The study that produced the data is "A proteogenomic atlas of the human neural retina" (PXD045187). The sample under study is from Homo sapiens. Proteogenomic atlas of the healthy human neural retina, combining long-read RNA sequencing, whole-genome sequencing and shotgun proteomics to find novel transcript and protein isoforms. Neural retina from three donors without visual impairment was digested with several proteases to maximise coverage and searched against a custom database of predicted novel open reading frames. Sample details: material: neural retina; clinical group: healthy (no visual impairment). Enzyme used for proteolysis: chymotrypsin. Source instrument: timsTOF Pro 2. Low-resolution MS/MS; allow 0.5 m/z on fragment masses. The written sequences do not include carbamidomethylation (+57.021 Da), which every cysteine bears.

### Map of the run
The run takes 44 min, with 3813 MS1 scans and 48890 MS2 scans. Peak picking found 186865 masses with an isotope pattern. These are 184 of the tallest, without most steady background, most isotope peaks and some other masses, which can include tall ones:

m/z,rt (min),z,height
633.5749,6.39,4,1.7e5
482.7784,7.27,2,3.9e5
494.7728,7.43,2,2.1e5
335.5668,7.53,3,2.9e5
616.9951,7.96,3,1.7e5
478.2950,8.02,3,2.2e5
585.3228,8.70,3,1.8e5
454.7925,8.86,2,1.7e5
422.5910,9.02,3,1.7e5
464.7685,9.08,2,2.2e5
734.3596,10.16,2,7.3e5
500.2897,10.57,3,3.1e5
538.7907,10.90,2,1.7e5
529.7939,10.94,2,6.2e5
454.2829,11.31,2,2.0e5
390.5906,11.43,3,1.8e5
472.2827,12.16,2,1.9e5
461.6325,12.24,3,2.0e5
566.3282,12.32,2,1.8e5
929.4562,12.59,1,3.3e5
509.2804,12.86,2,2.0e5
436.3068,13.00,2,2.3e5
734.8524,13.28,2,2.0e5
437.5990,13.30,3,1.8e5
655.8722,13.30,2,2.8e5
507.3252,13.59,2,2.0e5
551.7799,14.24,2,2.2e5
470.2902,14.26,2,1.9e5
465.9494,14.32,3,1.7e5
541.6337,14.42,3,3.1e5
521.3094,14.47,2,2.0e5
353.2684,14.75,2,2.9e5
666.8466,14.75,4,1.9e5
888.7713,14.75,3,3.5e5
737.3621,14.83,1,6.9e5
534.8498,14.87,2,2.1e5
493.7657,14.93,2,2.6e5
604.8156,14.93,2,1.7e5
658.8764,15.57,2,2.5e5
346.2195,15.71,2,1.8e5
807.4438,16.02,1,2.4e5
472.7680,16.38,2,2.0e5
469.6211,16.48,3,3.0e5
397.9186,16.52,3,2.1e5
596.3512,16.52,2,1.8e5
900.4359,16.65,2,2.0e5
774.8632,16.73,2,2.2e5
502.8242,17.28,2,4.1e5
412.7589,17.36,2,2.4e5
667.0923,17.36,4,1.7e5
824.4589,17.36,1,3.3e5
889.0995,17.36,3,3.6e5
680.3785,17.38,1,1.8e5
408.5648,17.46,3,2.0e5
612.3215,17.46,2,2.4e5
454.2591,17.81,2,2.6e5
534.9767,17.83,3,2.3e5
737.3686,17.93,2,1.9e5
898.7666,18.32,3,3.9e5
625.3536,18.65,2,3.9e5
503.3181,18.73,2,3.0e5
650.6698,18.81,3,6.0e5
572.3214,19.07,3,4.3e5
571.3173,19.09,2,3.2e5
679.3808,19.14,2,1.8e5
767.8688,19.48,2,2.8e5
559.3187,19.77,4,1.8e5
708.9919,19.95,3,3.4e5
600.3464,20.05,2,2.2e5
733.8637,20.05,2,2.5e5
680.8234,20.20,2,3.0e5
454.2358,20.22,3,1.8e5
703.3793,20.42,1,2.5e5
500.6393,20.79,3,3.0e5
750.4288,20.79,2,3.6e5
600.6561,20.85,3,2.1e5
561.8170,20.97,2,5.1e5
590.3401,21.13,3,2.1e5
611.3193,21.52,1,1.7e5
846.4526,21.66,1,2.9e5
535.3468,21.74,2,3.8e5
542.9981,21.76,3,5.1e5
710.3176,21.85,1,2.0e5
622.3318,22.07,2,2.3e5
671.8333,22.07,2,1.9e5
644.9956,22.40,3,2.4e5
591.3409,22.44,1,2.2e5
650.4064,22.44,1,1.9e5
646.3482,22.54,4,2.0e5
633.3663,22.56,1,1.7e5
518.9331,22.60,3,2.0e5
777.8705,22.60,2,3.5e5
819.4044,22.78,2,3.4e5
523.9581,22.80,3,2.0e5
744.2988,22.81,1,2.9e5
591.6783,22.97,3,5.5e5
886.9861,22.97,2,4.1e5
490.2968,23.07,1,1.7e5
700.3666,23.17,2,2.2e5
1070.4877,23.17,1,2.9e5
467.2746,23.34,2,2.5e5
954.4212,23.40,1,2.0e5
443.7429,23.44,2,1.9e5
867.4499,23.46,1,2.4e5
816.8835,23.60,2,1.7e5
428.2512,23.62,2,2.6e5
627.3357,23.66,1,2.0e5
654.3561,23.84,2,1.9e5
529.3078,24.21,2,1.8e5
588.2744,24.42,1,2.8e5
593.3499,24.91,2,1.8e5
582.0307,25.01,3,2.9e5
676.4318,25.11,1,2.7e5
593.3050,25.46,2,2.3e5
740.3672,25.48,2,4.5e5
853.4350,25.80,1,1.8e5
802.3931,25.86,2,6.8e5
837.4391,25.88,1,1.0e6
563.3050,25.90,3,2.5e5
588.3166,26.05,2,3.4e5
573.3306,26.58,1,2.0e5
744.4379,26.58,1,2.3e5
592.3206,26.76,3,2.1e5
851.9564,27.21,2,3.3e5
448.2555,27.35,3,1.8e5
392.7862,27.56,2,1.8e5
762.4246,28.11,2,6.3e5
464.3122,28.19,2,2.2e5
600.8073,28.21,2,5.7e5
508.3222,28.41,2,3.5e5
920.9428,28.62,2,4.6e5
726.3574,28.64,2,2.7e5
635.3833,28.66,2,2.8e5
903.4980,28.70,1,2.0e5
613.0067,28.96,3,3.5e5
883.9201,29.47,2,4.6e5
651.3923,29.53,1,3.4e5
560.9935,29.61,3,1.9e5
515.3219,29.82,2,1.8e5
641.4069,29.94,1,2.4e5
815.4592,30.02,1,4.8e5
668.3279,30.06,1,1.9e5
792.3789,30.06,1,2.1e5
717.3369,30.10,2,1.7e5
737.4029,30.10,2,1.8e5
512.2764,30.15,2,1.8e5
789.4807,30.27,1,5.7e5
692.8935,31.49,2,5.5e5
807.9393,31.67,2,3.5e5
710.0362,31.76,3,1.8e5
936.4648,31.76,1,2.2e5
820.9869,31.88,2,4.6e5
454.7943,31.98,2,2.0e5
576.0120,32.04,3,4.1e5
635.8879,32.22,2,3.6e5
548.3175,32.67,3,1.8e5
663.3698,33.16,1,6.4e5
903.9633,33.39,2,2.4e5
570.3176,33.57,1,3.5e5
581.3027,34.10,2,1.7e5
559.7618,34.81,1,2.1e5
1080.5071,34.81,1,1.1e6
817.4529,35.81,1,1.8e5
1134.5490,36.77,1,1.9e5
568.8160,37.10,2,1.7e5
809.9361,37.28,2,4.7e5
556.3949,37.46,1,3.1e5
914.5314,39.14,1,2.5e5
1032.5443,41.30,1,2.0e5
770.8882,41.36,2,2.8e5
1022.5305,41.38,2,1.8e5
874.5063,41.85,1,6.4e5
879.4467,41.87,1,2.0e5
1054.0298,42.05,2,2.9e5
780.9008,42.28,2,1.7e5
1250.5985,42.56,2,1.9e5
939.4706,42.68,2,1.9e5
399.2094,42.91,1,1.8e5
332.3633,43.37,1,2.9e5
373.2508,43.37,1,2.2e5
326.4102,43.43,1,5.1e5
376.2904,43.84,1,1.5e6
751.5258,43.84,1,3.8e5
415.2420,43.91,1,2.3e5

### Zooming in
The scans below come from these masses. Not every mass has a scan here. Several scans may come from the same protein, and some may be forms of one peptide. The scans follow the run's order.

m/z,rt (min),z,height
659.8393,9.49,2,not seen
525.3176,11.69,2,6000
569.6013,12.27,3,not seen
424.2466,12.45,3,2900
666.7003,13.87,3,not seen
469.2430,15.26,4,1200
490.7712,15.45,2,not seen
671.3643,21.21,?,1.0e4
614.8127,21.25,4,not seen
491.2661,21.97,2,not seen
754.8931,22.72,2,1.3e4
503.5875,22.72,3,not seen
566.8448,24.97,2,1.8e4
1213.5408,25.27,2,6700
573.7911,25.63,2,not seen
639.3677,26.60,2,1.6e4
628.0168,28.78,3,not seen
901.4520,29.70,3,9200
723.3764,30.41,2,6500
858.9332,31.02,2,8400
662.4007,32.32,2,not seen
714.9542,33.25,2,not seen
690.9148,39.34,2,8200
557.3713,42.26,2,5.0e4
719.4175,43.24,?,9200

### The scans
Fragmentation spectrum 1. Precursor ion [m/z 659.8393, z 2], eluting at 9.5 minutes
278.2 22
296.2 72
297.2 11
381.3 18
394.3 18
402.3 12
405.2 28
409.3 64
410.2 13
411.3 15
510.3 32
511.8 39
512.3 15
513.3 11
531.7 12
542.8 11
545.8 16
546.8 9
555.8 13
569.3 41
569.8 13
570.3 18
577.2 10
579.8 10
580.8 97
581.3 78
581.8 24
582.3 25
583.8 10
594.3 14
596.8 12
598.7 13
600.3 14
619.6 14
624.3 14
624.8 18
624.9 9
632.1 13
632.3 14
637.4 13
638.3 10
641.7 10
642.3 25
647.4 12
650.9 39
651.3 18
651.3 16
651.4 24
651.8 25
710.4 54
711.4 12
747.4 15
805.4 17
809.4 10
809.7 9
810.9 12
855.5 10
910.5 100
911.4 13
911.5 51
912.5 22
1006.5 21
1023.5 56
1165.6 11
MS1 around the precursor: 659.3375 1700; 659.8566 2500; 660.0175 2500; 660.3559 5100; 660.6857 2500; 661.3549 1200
Best hit: ASHITVERKDY
Assignment confidence: confident, 99%
Fragment matches: 297.2 y2; 581.3 y4; 710.4 y5; 809.4 y6; 405.2 y6++; 910.5 y7; 1023.5 y8; 580.8 y9++; 624.3 y10++; 296.2 b3; 409.3 b4; 510.3 b5; 511.8 b9++; 569.3 b10++; 1006.5 y8-NH3; 278.2 b3-H2O; 381.3 a4; 650.9 prec-H2O++; 410.2 b4 M+1; 711.4 y5 M+1; 911.4 y7 M+1

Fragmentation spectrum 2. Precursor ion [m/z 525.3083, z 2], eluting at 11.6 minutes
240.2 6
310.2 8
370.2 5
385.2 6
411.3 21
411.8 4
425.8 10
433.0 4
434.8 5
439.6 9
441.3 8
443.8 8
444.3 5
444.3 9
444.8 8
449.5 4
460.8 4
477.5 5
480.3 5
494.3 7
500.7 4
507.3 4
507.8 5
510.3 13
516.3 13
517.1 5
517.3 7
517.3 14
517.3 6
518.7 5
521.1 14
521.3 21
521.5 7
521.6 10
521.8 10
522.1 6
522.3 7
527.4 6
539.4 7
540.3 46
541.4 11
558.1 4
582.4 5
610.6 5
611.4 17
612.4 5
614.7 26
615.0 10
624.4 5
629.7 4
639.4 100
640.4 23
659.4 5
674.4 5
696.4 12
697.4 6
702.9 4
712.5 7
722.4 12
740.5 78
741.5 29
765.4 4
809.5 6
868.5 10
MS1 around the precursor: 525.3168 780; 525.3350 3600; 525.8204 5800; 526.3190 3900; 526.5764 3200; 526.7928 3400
Best hit: ANRVVVTKY
Assignment confidence: confident, 99%
Fragment matches: 310.2 y2; 411.3 y3; 510.3 y4; 441.3 b4; 540.3 b5; 639.4 b6; 740.5 b7; 868.5 b8; 722.4 b7-H2O; 611.4 a6; 712.5 a7; 516.3 prec-H2O++; 541.4 b5 M+1; 640.4 b6 M+1; 741.5 b7 M+1

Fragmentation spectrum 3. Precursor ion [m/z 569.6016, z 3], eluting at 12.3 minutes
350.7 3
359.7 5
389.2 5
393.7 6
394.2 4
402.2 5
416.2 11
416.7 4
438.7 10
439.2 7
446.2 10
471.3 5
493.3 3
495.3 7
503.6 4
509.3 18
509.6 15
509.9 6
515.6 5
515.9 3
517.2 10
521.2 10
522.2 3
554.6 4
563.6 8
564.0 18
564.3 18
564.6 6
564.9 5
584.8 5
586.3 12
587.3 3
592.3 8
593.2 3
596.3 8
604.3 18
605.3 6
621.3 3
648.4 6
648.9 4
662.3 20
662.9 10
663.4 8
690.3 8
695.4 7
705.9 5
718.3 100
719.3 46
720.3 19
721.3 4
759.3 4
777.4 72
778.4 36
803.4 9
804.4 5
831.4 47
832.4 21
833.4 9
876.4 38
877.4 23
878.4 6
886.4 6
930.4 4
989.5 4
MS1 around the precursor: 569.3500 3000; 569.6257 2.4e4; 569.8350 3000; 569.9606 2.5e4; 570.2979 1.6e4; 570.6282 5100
Best hit: RCEASNIVGKAHSDY
Assignment confidence: confident, 99%
Fragment matches: 521.2 y4; 592.3 y5; 720.3 y6; 777.4 y7; 389.2 y7++; 876.4 y8; 438.7 y8++; 989.5 y9; 495.3 y9++; 446.2 b3; 517.2 b4; 604.3 b5; 718.3 b6; 831.4 b7; 416.2 b7++; 930.4 b8; 662.3 b12++; 705.9 b13++; 509.3 b14+++; 586.3 b5-H2O; 690.3 a6; 564.0 prec-H2O+++; 522.2 y4 M+1; 593.2 y5 M+1; 605.3 b5 M+1; 719.3 b6 M+1; 721.3 y6 M+1; 778.4 y7 M+1; 832.4 b7 M+1; 877.4 y8 M+1

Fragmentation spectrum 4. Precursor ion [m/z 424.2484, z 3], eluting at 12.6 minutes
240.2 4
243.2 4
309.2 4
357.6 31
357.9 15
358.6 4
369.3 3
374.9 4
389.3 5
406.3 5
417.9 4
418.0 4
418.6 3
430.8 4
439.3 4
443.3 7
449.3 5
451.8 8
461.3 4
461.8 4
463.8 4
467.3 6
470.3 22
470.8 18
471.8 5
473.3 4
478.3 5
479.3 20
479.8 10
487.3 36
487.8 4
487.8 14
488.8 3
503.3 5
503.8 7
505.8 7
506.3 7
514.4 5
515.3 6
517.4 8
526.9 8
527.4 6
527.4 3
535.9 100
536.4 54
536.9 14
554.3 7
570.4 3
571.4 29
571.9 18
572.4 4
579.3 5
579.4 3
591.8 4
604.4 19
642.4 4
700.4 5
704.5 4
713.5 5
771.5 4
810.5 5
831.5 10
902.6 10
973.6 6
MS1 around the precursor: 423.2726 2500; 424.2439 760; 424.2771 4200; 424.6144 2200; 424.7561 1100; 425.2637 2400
Best hit: (+42.01)-SAPAAKVSKKEL
Assignment confidence: confident, 99%
Fragment matches: 389.3 y3; 517.4 y4; 604.4 y5; 831.5 y7; 902.6 y8; 451.8 y8++; 973.6 y9; 487.3 y9++; 535.9 y10++; 357.6 y10+++; 571.4 y11++; 505.8 b10++; 570.4 b11++; 243.2 y2-H2O; 526.9 y10-H2O++

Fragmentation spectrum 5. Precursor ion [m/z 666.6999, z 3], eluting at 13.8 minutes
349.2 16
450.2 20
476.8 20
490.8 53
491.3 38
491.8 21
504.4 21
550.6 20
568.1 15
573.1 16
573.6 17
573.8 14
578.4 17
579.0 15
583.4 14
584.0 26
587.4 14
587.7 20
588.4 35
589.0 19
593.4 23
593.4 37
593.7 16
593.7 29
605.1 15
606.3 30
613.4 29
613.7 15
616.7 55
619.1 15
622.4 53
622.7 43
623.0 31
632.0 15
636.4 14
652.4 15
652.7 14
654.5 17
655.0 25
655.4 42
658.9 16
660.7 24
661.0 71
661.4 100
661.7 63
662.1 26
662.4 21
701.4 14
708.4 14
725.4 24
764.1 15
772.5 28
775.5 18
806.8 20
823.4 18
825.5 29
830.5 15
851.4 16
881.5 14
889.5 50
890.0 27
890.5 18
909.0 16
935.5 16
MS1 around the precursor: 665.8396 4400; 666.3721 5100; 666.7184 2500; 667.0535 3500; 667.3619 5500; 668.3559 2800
Best hit: KVEKVTSHAIVKEVTQSD
Assignment confidence: confident, 99%
Fragment matches: 349.2 y3; 450.2 y4; 935.5 y17++; 772.5 b7; 490.8 b9++; 725.4 b13++; 825.5 b15++; 889.5 b16++; 593.4 b16+++; 622.4 b17+++

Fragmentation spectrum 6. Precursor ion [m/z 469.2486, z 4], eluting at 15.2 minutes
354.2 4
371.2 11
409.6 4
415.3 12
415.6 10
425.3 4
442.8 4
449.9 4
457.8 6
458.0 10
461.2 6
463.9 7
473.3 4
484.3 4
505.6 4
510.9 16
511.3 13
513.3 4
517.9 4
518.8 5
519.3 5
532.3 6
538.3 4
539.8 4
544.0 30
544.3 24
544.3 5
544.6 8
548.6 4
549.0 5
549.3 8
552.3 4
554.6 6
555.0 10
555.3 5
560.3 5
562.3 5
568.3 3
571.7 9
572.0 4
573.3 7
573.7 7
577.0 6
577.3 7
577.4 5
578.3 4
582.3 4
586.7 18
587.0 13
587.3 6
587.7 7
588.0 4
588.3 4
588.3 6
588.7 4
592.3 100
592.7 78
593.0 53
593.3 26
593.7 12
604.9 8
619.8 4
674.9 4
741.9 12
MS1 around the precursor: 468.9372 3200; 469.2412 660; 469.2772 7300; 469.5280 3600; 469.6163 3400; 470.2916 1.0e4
Best hit: unidentified

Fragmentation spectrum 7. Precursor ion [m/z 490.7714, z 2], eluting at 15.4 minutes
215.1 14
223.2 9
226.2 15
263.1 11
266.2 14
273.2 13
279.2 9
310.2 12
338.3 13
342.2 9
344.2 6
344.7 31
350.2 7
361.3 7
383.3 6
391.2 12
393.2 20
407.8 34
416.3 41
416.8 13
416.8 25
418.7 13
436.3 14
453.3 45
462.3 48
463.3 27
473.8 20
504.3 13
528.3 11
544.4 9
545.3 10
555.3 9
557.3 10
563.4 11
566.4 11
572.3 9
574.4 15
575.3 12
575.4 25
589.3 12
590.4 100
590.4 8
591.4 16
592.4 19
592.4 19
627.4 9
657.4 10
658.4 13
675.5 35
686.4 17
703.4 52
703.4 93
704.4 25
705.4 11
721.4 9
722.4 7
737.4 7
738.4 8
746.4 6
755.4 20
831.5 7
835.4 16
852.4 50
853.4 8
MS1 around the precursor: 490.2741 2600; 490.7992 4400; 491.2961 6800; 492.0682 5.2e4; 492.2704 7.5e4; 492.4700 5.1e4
Best hit: KPQVHIQM
Assignment confidence: confident, 99%
Fragment matches: 391.2 y3; 528.3 y4; 627.4 y5; 755.4 y6; 852.4 y7; 226.2 b2; 453.3 b4; 590.4 b5; 703.4 b6; 831.5 b7; 416.3 b7++; 737.4 y6-H2O; 738.4 y6-NH3; 835.4 y7-NH3; 436.3 b4-NH3; 572.3 b5-H2O; 686.4 b6-NH3; 704.4 b6 M+1; 853.4 y7 M+1

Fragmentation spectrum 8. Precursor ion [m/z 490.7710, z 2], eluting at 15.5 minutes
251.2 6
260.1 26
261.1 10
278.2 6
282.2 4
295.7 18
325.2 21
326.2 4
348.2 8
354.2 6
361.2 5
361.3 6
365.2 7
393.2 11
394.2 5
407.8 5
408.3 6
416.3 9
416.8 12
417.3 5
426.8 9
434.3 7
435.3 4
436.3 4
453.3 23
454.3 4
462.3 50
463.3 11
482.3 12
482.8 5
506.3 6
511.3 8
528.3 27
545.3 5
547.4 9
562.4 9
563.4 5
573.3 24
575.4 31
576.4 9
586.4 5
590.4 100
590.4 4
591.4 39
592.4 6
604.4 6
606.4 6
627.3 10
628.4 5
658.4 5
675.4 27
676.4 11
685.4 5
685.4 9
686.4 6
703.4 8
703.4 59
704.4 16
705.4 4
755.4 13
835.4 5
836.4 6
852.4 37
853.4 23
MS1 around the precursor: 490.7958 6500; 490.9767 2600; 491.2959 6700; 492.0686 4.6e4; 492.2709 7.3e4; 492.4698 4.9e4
Same precursor as scan 7 and at about the same time. The peaks in common include that scan's b4, b5, b6, b7++, y4, y5, y6 and y7.
Best hit: KPQVHIQM
Assignment confidence: confident, 99%
Fragment matches: 278.2 y2; 528.3 y4; 627.3 y5; 755.4 y6; 852.4 y7; 426.8 y7++; 354.2 b3; 453.3 b4; 590.4 b5; 295.7 b5++; 703.4 b6; 416.3 b7++; 260.1 y2-H2O; 511.3 y4-NH3; 835.4 y7-NH3; 436.3 b4-NH3; 573.3 b5-NH3; 685.4 b6-H2O; 562.4 a5; 675.4 a6; 454.3 b4 M+1; 704.4 b6 M+1; 853.4 y7 M+1

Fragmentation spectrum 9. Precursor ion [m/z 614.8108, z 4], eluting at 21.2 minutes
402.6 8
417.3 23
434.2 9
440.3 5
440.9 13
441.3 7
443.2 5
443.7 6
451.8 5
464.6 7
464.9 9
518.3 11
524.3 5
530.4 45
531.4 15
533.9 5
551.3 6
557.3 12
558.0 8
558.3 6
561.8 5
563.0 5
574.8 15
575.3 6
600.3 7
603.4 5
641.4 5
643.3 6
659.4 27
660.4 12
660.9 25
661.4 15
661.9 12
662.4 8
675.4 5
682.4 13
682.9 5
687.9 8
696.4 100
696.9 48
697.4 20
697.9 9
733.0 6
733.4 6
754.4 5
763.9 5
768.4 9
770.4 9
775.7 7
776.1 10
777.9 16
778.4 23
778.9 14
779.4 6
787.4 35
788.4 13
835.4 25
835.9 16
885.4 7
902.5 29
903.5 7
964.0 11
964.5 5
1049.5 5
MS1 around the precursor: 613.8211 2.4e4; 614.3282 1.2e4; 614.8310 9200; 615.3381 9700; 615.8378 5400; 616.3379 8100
Best hit: RQKQASHAQLGDAYDQEIREL
Assignment confidence: confident, 99%
Fragment matches: 417.3 y3; 530.4 y4; 659.4 y5; 787.4 y6; 902.5 y7; 451.8 y7++; 518.3 b9++; 574.8 b10++; 603.4 b11++; 660.9 b12++; 696.4 b13++; 464.9 b13+++; 777.9 b14++; 835.4 b15++; 964.0 b17++; 641.4 y5-H2O; 770.4 y6-NH3; 885.4 y7-NH3; 682.4 b6-NH3 or y18+++; 531.4 y4 M+1; 660.4 y5 M+1; 788.4 y6 M+1; 903.5 y7 M+1

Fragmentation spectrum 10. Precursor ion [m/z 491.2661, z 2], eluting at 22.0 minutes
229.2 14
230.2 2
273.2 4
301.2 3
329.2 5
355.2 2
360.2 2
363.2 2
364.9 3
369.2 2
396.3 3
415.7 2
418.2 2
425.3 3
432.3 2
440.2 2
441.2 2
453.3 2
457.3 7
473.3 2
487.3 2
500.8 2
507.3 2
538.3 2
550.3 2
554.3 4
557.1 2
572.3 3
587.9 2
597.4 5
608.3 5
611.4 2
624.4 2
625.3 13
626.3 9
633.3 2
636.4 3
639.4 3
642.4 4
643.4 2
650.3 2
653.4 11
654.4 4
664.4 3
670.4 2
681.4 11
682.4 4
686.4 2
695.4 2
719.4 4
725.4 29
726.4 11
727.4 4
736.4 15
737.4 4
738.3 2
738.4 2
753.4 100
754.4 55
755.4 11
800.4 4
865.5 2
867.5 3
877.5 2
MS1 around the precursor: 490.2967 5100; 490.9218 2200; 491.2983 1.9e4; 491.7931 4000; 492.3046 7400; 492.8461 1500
Best hit: NWRPAQPL
Assignment confidence: probable, 90%
Fragment matches: 229.2 y2; 681.4 y6; 867.5 y7; 301.2 b2; 457.3 b3; 554.3 b4; 625.3 b5; 753.4 b6; 507.3 y5-H2O; 664.4 y6-NH3; 608.3 b5-NH3; 736.4 b6-NH3; 273.2 a2; 597.4 a5; 725.4 a6; 682.4 y6 M+1; 737.4 b6-NH3 M+1; 754.4 b6 M+1

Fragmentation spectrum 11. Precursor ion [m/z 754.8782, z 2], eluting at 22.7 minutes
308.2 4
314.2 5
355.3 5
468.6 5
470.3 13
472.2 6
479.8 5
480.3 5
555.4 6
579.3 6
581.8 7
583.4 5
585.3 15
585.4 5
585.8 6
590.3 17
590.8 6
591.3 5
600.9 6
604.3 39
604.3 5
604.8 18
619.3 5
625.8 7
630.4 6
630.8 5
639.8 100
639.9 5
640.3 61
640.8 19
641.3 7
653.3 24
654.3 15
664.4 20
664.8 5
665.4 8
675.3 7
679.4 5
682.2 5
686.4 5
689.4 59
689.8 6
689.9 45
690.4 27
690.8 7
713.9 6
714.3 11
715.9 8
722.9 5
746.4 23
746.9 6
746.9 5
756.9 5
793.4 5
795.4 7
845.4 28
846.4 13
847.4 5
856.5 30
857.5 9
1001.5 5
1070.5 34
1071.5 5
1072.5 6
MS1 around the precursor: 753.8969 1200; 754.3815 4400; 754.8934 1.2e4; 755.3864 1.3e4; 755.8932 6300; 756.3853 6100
Best hit: VRVDDEMPQHAVL
Assignment confidence: confident, 99%
Fragment matches: 664.4 y6; 795.4 y7; 355.3 b3; 470.3 b4; 585.3 b5; 714.3 b6; 845.4 b7; 1070.5 b9; 604.3 b10++; 639.8 b11++; 689.4 b12++; 686.4 a6; 846.4 b7 M+1; 1071.5 b9 M+1

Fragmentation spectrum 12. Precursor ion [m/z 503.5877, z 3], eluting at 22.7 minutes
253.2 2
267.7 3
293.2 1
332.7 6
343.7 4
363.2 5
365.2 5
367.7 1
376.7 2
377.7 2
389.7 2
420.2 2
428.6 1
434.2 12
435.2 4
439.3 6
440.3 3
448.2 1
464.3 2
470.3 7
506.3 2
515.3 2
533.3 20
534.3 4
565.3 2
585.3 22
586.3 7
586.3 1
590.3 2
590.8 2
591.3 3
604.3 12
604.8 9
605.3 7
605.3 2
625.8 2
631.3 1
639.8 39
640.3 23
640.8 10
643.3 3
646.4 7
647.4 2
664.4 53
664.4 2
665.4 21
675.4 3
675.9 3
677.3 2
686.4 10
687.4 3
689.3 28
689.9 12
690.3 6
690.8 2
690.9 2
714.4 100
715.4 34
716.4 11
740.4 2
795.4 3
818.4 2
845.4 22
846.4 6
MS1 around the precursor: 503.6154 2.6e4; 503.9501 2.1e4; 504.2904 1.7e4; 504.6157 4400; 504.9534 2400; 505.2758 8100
Same neutral mass as scan 11, in a different charge state and at about the same time. The peaks in common include scan 11's b5, b6, b7, b10++, b11++, b12++, y6 and y7.
Best hit: VRVDDEMPQHAVL
Assignment confidence: confident, 99%
Fragment matches: 439.3 y4; 664.4 y6; 332.7 y6++; 795.4 y7; 470.3 b4; 585.3 b5; 714.4 b6; 845.4 b7; 604.3 b10++; 639.8 b11++; 689.3 b12++; 586.3 b5 M+1; 715.4 b6 M+1; 846.4 b7 M+1

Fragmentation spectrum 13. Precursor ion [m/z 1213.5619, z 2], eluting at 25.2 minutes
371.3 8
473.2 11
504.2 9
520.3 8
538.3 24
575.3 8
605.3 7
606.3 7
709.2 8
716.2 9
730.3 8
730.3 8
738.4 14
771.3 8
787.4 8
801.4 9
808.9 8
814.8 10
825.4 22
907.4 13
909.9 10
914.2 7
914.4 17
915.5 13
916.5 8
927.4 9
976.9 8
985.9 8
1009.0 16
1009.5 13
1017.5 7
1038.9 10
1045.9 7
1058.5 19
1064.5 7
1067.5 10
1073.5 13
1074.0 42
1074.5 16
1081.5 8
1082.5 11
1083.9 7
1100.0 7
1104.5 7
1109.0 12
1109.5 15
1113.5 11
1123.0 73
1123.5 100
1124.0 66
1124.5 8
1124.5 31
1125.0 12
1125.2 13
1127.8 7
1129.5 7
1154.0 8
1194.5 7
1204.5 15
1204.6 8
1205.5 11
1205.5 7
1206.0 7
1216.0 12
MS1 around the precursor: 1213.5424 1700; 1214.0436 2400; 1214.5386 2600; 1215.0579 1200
Best hit: VQCDARAIGSASEGAQSSLQEVY
Assignment confidence: confident, 99%
Fragment matches: 538.3 y4; 738.4 y6; 825.4 y7; 1081.5 y10; 1100.0 y21++; 730.3 b6; 801.4 b7; 914.4 b8; 1058.5 b10; 1129.5 b11; 1074.0 b21++; 1123.5 b22++; 520.3 y4-H2O; 1064.5 y10-NH3; 1204.5 prec-H2O++

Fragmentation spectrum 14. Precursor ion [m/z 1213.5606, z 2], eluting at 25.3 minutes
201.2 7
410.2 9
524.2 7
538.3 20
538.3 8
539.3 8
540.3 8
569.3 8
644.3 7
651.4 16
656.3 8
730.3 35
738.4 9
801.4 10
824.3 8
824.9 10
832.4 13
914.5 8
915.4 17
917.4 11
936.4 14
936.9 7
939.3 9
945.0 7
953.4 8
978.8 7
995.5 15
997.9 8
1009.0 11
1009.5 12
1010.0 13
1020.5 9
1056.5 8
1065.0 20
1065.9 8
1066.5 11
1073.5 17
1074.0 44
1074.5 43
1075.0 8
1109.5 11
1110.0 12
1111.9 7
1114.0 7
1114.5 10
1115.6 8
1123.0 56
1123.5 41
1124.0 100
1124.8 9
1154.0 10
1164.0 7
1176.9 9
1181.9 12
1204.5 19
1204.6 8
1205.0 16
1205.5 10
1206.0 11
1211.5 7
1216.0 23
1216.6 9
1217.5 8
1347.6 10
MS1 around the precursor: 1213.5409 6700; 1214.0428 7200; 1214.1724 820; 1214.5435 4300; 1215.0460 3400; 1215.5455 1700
The same precursor as scan 13 and at about the same time. Recurring here: that scan's b6, b7, b8, b21++, y4 and y6.
Best hit: VQCDARAIGSASEGAQSSLQEVY
Assignment confidence: confident, 99%
Fragment matches: 410.2 y3; 538.3 y4; 651.4 y5; 738.4 y6; 1164.0 y22++; 730.3 b6; 801.4 b7; 914.5 b8; 1216.6 b12; 945.0 b19++; 1074.0 b21++; 1123.0 b22++; 1204.5 prec-H2O++

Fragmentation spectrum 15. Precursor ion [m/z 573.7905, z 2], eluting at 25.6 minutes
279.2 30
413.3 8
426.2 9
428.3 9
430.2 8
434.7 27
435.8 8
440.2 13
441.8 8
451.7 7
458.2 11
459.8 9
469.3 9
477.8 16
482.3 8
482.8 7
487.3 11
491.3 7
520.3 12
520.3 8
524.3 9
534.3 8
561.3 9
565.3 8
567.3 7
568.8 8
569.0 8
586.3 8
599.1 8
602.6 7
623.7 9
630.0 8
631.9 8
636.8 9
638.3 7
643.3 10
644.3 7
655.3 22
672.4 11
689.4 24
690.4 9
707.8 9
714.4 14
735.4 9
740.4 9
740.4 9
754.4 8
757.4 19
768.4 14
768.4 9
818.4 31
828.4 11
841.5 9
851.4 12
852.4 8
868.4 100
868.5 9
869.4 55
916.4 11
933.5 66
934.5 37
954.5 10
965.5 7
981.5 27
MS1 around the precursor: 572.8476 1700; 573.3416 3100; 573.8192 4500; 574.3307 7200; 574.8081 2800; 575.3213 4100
Best hit: GGVDEKGPQLF
Assignment confidence: confident, 99%
Fragment matches: 279.2 y2; 561.3 y5; 689.4 y6; 818.4 y7; 933.5 y8; 458.2 b5; 586.3 b6; 643.3 b7; 740.4 b8; 868.4 b9; 981.5 b10; 491.3 b10++; 487.3 y4-NH3; 672.4 y6-NH3; 916.4 y8-NH3; 440.2 b5-H2O; 851.4 b9-NH3; 430.2 a5; 690.4 y6 M+1; 852.4 b9-NH3 M+1; 934.5 y8 M+1

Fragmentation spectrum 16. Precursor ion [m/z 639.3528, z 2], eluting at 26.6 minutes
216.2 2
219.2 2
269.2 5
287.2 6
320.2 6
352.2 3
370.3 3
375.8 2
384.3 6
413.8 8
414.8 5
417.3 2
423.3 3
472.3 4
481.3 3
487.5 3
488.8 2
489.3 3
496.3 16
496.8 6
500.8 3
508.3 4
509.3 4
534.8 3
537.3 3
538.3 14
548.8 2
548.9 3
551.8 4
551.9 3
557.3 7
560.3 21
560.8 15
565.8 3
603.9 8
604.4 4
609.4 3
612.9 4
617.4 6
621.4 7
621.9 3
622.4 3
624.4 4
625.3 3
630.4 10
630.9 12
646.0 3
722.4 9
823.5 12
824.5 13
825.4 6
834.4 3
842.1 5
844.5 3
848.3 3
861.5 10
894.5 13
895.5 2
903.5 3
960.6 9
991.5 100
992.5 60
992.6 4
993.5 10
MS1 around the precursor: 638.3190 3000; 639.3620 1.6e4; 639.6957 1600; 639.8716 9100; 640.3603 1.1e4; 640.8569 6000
Best hit: ASKPATTIRWF
Assignment confidence: confident, 99%
Fragment matches: 352.2 y2; 508.3 y3; 621.4 y4; 722.4 y5; 823.5 y6; 894.5 y7; 991.5 y8; 496.3 y8++; 560.3 y9++; 603.9 y10++; 287.2 b3; 384.3 b4; 269.2 b3-H2O; 538.3 b6-H2O; 630.4 prec-H2O++; 895.5 y7 M+1; 992.5 y8 M+1

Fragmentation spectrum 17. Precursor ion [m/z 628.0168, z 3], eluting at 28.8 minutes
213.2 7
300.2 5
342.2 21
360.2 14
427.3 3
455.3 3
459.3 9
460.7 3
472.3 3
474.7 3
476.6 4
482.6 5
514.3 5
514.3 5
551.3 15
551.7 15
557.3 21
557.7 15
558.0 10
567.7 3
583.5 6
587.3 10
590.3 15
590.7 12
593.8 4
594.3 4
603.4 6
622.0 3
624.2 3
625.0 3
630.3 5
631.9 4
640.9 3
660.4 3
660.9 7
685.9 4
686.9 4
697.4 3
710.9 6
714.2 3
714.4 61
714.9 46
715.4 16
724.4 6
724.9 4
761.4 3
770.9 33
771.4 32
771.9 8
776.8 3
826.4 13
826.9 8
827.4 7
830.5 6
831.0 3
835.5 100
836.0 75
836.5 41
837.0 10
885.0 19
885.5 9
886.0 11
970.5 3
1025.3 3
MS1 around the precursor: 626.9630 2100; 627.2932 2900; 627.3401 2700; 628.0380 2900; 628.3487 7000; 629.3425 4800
Best hit: LVEIGLAKDDQLKVHGF
Assignment confidence: confident, 99%
Fragment matches: 360.2 y3; 459.3 y4; 587.3 y5; 472.3 y8++; 593.8 y10++; 685.9 y12++; 714.4 y13++; 770.9 y14++; 835.5 y15++; 557.3 y15+++; 885.0 y16++; 590.3 y16+++; 213.2 b2; 342.2 b3; 455.3 b4; 830.5 b15++; 826.4 y15-H2O++

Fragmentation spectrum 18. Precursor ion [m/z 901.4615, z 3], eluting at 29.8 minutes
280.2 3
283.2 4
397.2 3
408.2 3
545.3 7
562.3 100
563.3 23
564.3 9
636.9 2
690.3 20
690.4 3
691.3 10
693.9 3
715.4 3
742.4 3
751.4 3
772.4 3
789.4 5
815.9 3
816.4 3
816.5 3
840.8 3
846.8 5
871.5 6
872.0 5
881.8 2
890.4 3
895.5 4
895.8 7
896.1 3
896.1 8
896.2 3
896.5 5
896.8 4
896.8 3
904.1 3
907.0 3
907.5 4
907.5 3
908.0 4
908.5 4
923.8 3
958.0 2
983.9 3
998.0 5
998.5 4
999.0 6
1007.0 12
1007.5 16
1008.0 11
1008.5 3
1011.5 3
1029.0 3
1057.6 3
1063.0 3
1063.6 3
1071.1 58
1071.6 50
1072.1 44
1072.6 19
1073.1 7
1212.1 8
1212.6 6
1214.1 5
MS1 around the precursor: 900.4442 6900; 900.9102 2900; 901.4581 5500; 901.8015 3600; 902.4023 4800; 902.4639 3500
Best hit: KQVMEEKLNATNIELATVQPGQNF
Assignment confidence: probable, 90%
Fragment matches: 280.2 y2; 408.2 y3; 562.3 y5; 690.3 y6; 789.4 y7; 890.4 y8; 693.9 b12++; 871.5 b15++; 1007.5 b18++; 1071.1 b19++; 1212.1 b22++; 545.3 y5-NH3; 772.4 y7-NH3; 1057.6 y10-NH3; 563.3 y5 M+1

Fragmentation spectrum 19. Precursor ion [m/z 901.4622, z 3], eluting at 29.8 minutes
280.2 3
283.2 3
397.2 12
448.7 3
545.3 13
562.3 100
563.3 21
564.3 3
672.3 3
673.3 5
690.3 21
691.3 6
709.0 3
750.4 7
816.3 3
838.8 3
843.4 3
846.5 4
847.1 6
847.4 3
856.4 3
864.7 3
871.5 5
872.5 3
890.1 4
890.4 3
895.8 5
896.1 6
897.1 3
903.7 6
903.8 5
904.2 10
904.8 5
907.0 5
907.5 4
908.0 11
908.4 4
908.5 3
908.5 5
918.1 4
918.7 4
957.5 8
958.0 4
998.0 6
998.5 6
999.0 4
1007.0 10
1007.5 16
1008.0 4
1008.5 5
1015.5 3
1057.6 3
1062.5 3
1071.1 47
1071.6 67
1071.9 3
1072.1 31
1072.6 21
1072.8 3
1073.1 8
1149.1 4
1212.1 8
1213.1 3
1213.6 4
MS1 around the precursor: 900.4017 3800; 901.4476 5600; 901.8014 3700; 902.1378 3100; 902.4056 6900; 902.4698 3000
Same precursor as scan 18 and at about the same time. Shared peaks include that scan's b15++, b18++, b22++, y2, y5, y6 and y8.
Best hit: KQVMEEKLNATNIELATVQPGQNF
Assignment confidence: probable, 90%
Fragment matches: 280.2 y2; 562.3 y5; 690.3 y6; 890.4 y8; 750.4 b13++; 871.5 b15++; 957.5 b17++; 1007.5 b18++; 1071.6 b19++; 1212.1 b22++; 545.3 y5-NH3; 672.3 y6-H2O; 673.3 y6-NH3; 1057.6 y10-NH3; 856.4 b7-NH3; 563.3 y5 M+1; 691.3 y6 M+1

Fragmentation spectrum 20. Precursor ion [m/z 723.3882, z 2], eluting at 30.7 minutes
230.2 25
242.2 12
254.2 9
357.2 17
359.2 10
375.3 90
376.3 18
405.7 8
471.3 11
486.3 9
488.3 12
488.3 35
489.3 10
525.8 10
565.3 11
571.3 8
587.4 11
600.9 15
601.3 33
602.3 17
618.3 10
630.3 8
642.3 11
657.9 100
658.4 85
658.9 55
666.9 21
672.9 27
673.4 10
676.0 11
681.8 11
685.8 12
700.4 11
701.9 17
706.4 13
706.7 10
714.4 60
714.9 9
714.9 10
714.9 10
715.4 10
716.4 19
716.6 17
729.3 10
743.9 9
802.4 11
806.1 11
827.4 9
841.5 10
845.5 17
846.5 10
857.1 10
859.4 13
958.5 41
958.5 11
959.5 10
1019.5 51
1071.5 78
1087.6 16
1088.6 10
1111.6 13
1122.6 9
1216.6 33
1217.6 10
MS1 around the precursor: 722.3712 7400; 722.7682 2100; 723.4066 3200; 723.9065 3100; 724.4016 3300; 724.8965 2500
Best hit: TKEELEEVIKDI
Assignment confidence: confident, 99%
Fragment matches: 375.3 y3; 488.3 y4; 587.4 y5; 716.4 y6; 845.5 y7; 958.5 y8; 1087.6 y9; 1216.6 y10; 672.9 y11++; 230.2 b2; 359.2 b3; 601.3 b5; 859.4 b7; 1071.5 b9; 657.9 b11++; 357.2 y3-H2O; 827.4 y7-H2O; 841.5 b7-H2O; 714.4 prec-H2O++; 376.3 y3 M+1; 489.3 y4 M+1; 602.3 b5 M+1; 846.5 y7 M+1; 1088.6 y9 M+1; 1217.6 y10 M+1

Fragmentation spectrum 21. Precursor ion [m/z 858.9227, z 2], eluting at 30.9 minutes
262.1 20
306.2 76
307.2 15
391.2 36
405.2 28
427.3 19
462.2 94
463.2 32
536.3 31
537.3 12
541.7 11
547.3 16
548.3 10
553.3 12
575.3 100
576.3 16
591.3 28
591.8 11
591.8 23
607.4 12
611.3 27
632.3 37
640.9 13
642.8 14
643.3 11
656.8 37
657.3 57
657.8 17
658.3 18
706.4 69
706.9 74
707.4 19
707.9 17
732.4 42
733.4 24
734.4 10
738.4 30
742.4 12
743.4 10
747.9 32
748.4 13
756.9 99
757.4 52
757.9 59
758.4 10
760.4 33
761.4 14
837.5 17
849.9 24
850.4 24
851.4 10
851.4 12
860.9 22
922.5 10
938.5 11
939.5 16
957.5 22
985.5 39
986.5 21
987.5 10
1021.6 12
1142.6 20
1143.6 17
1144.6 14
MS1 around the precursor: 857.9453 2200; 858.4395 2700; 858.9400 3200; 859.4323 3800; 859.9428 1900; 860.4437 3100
Best hit: TCEAIGKPQPVMVTW
Assignment confidence: confident, 99%
Fragment matches: 306.2 y2; 405.2 y3; 536.3 y4; 732.4 y6; 957.5 y8; 1142.6 y10; 262.1 b2; 391.2 b3; 462.2 b4; 575.3 b5; 632.3 b6; 760.4 b7; 985.5 b9; 656.8 b12++; 706.4 b13++; 756.9 b14++; 939.5 y8-H2O; 742.4 b7-H2O; 547.3 a5; 849.9 prec-H2O++; 463.2 b4 M+1; 537.3 y4 M+1; 576.3 b5 M+1; 733.4 y6 M+1; 761.4 b7 M+1; 986.5 b9 M+1; 1143.6 y10 M+1

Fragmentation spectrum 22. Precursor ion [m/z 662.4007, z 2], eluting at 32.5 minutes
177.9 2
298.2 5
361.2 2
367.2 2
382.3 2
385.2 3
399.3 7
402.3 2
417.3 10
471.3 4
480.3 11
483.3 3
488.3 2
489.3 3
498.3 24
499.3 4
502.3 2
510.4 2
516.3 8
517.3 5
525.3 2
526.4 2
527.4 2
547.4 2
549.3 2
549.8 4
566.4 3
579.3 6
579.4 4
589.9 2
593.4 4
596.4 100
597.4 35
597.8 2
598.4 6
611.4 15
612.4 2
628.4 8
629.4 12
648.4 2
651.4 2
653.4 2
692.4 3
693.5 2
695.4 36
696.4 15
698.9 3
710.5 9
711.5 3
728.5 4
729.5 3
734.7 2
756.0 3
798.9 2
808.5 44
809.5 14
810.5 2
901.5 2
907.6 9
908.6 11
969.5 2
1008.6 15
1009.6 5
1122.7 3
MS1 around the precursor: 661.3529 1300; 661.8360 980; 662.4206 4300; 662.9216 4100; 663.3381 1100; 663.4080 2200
Best hit: TTITVLVPPRNL
Assignment confidence: confident, 99%
Fragment matches: 402.3 y3; 596.4 y5; 695.4 y6; 808.5 y7; 907.6 y8; 1008.6 y9; 417.3 b4; 516.3 b5; 629.4 b6; 728.5 b7; 385.2 y3-NH3; 579.3 y5-NH3; 298.2 b3-H2O; 399.3 b4-H2O; 498.3 b5-H2O; 611.4 b6-H2O; 710.5 b7-H2O; 488.3 a5; 653.4 prec-H2O++; 597.4 y5 M+1; 612.4 b6-H2O M+1; 696.4 y6 M+1; 711.5 b7-H2O M+1; 729.5 b7 M+1; 809.5 y7 M+1; 1009.6 y9 M+1

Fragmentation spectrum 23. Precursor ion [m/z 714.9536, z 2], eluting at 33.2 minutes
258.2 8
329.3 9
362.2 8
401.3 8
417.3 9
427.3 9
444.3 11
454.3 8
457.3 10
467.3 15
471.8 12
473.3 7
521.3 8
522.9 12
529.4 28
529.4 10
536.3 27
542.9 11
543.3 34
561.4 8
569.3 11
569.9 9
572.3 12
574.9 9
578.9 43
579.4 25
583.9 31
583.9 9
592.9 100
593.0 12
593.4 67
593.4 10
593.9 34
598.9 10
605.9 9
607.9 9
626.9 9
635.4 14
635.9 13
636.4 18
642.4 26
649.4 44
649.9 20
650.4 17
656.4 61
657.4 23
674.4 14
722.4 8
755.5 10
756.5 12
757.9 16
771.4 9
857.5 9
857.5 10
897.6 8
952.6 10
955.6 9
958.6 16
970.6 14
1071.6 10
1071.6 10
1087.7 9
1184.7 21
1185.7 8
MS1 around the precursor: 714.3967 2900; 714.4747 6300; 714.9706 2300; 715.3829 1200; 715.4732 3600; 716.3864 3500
Best hit: TLKEAIKSSLIIL
Assignment confidence: confident, 99%
Fragment matches: 607.9 y11++; 543.3 b5; 656.4 b6; 958.6 b9; 1071.6 b10; 1184.7 b11; 592.9 b11++; 649.4 b12++; 755.5 y7-H2O; 454.3 b4-H2O; 756.5 y7-NH3 or a7; 657.4 b6 M+1; 1185.7 b11 M+1

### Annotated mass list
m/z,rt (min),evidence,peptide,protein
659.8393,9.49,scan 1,ASHITVERKDY,NEFM
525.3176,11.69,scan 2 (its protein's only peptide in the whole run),ANRVVVTKY,U2AF2 (rests on one peptide)
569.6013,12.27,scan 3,RCEASNIVGKAHSDY,CADM1
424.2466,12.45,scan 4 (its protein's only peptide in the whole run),(+42.01)-SAPAAKVSKKEL,SET (rests on one peptide)
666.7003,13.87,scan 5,KVEKVTSHAIVKEVTQSD,NEFM
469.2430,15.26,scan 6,no label,-
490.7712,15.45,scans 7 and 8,KPQVHIQM,CADM1
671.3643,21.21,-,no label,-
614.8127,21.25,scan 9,RQKQASHAQLGDAYDQEIREL,NEFM
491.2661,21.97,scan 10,NWRPAQPL,-
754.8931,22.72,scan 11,VRVDDEMPQHAVL,CADM1
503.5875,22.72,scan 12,VRVDDEMPQHAVL,CADM1
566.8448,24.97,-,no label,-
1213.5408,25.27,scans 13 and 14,VQCDARAIGSASEGAQSSLQEVY,PSMA5
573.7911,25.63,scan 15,GGVDEKGPQLF,PSMA5
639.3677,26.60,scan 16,ASKPATTIRWF,CADM1
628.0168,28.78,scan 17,LVEIGLAKDDQLKVHGF,EIF1
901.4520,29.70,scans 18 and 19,KQVMEEKLNATNIELATVQPGQNF,PSMA5
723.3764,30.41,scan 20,TKEELEEVIKDI,PSMA5
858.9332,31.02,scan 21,TCEAIGKPQPVMVTW,CADM1
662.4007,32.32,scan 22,TTITVLVPPRNL,CADM1
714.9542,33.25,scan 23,TLKEAIKSSLIIL,PSMA5
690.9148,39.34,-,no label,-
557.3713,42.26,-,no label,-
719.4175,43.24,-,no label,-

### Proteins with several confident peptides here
- Scans 1, 5 and 9: 3 peptides of Neurofilament medium polypeptide (NEFM, P07197). These scans cover residues 137-157, 251-261 and 899-916 of its 916 residues.
- Scans 3, 7, 8, 11, 12, 16, 21 and 22: 6 peptides of Cell adhesion molecule 1 (CADM1, Q9BY67). These scans cover residues 136-147, 170-180, 242-249, 266-293 and 312-326 of its 442 residues.
- Scans 13, 14, 15, 18, 19, 20 and 23: 5 peptides of Proteasome subunit alpha type-5 (PSMA5, P28066). These scans cover residues 144-154, 163-185, 190-226 and 230-241 of its 241 residues.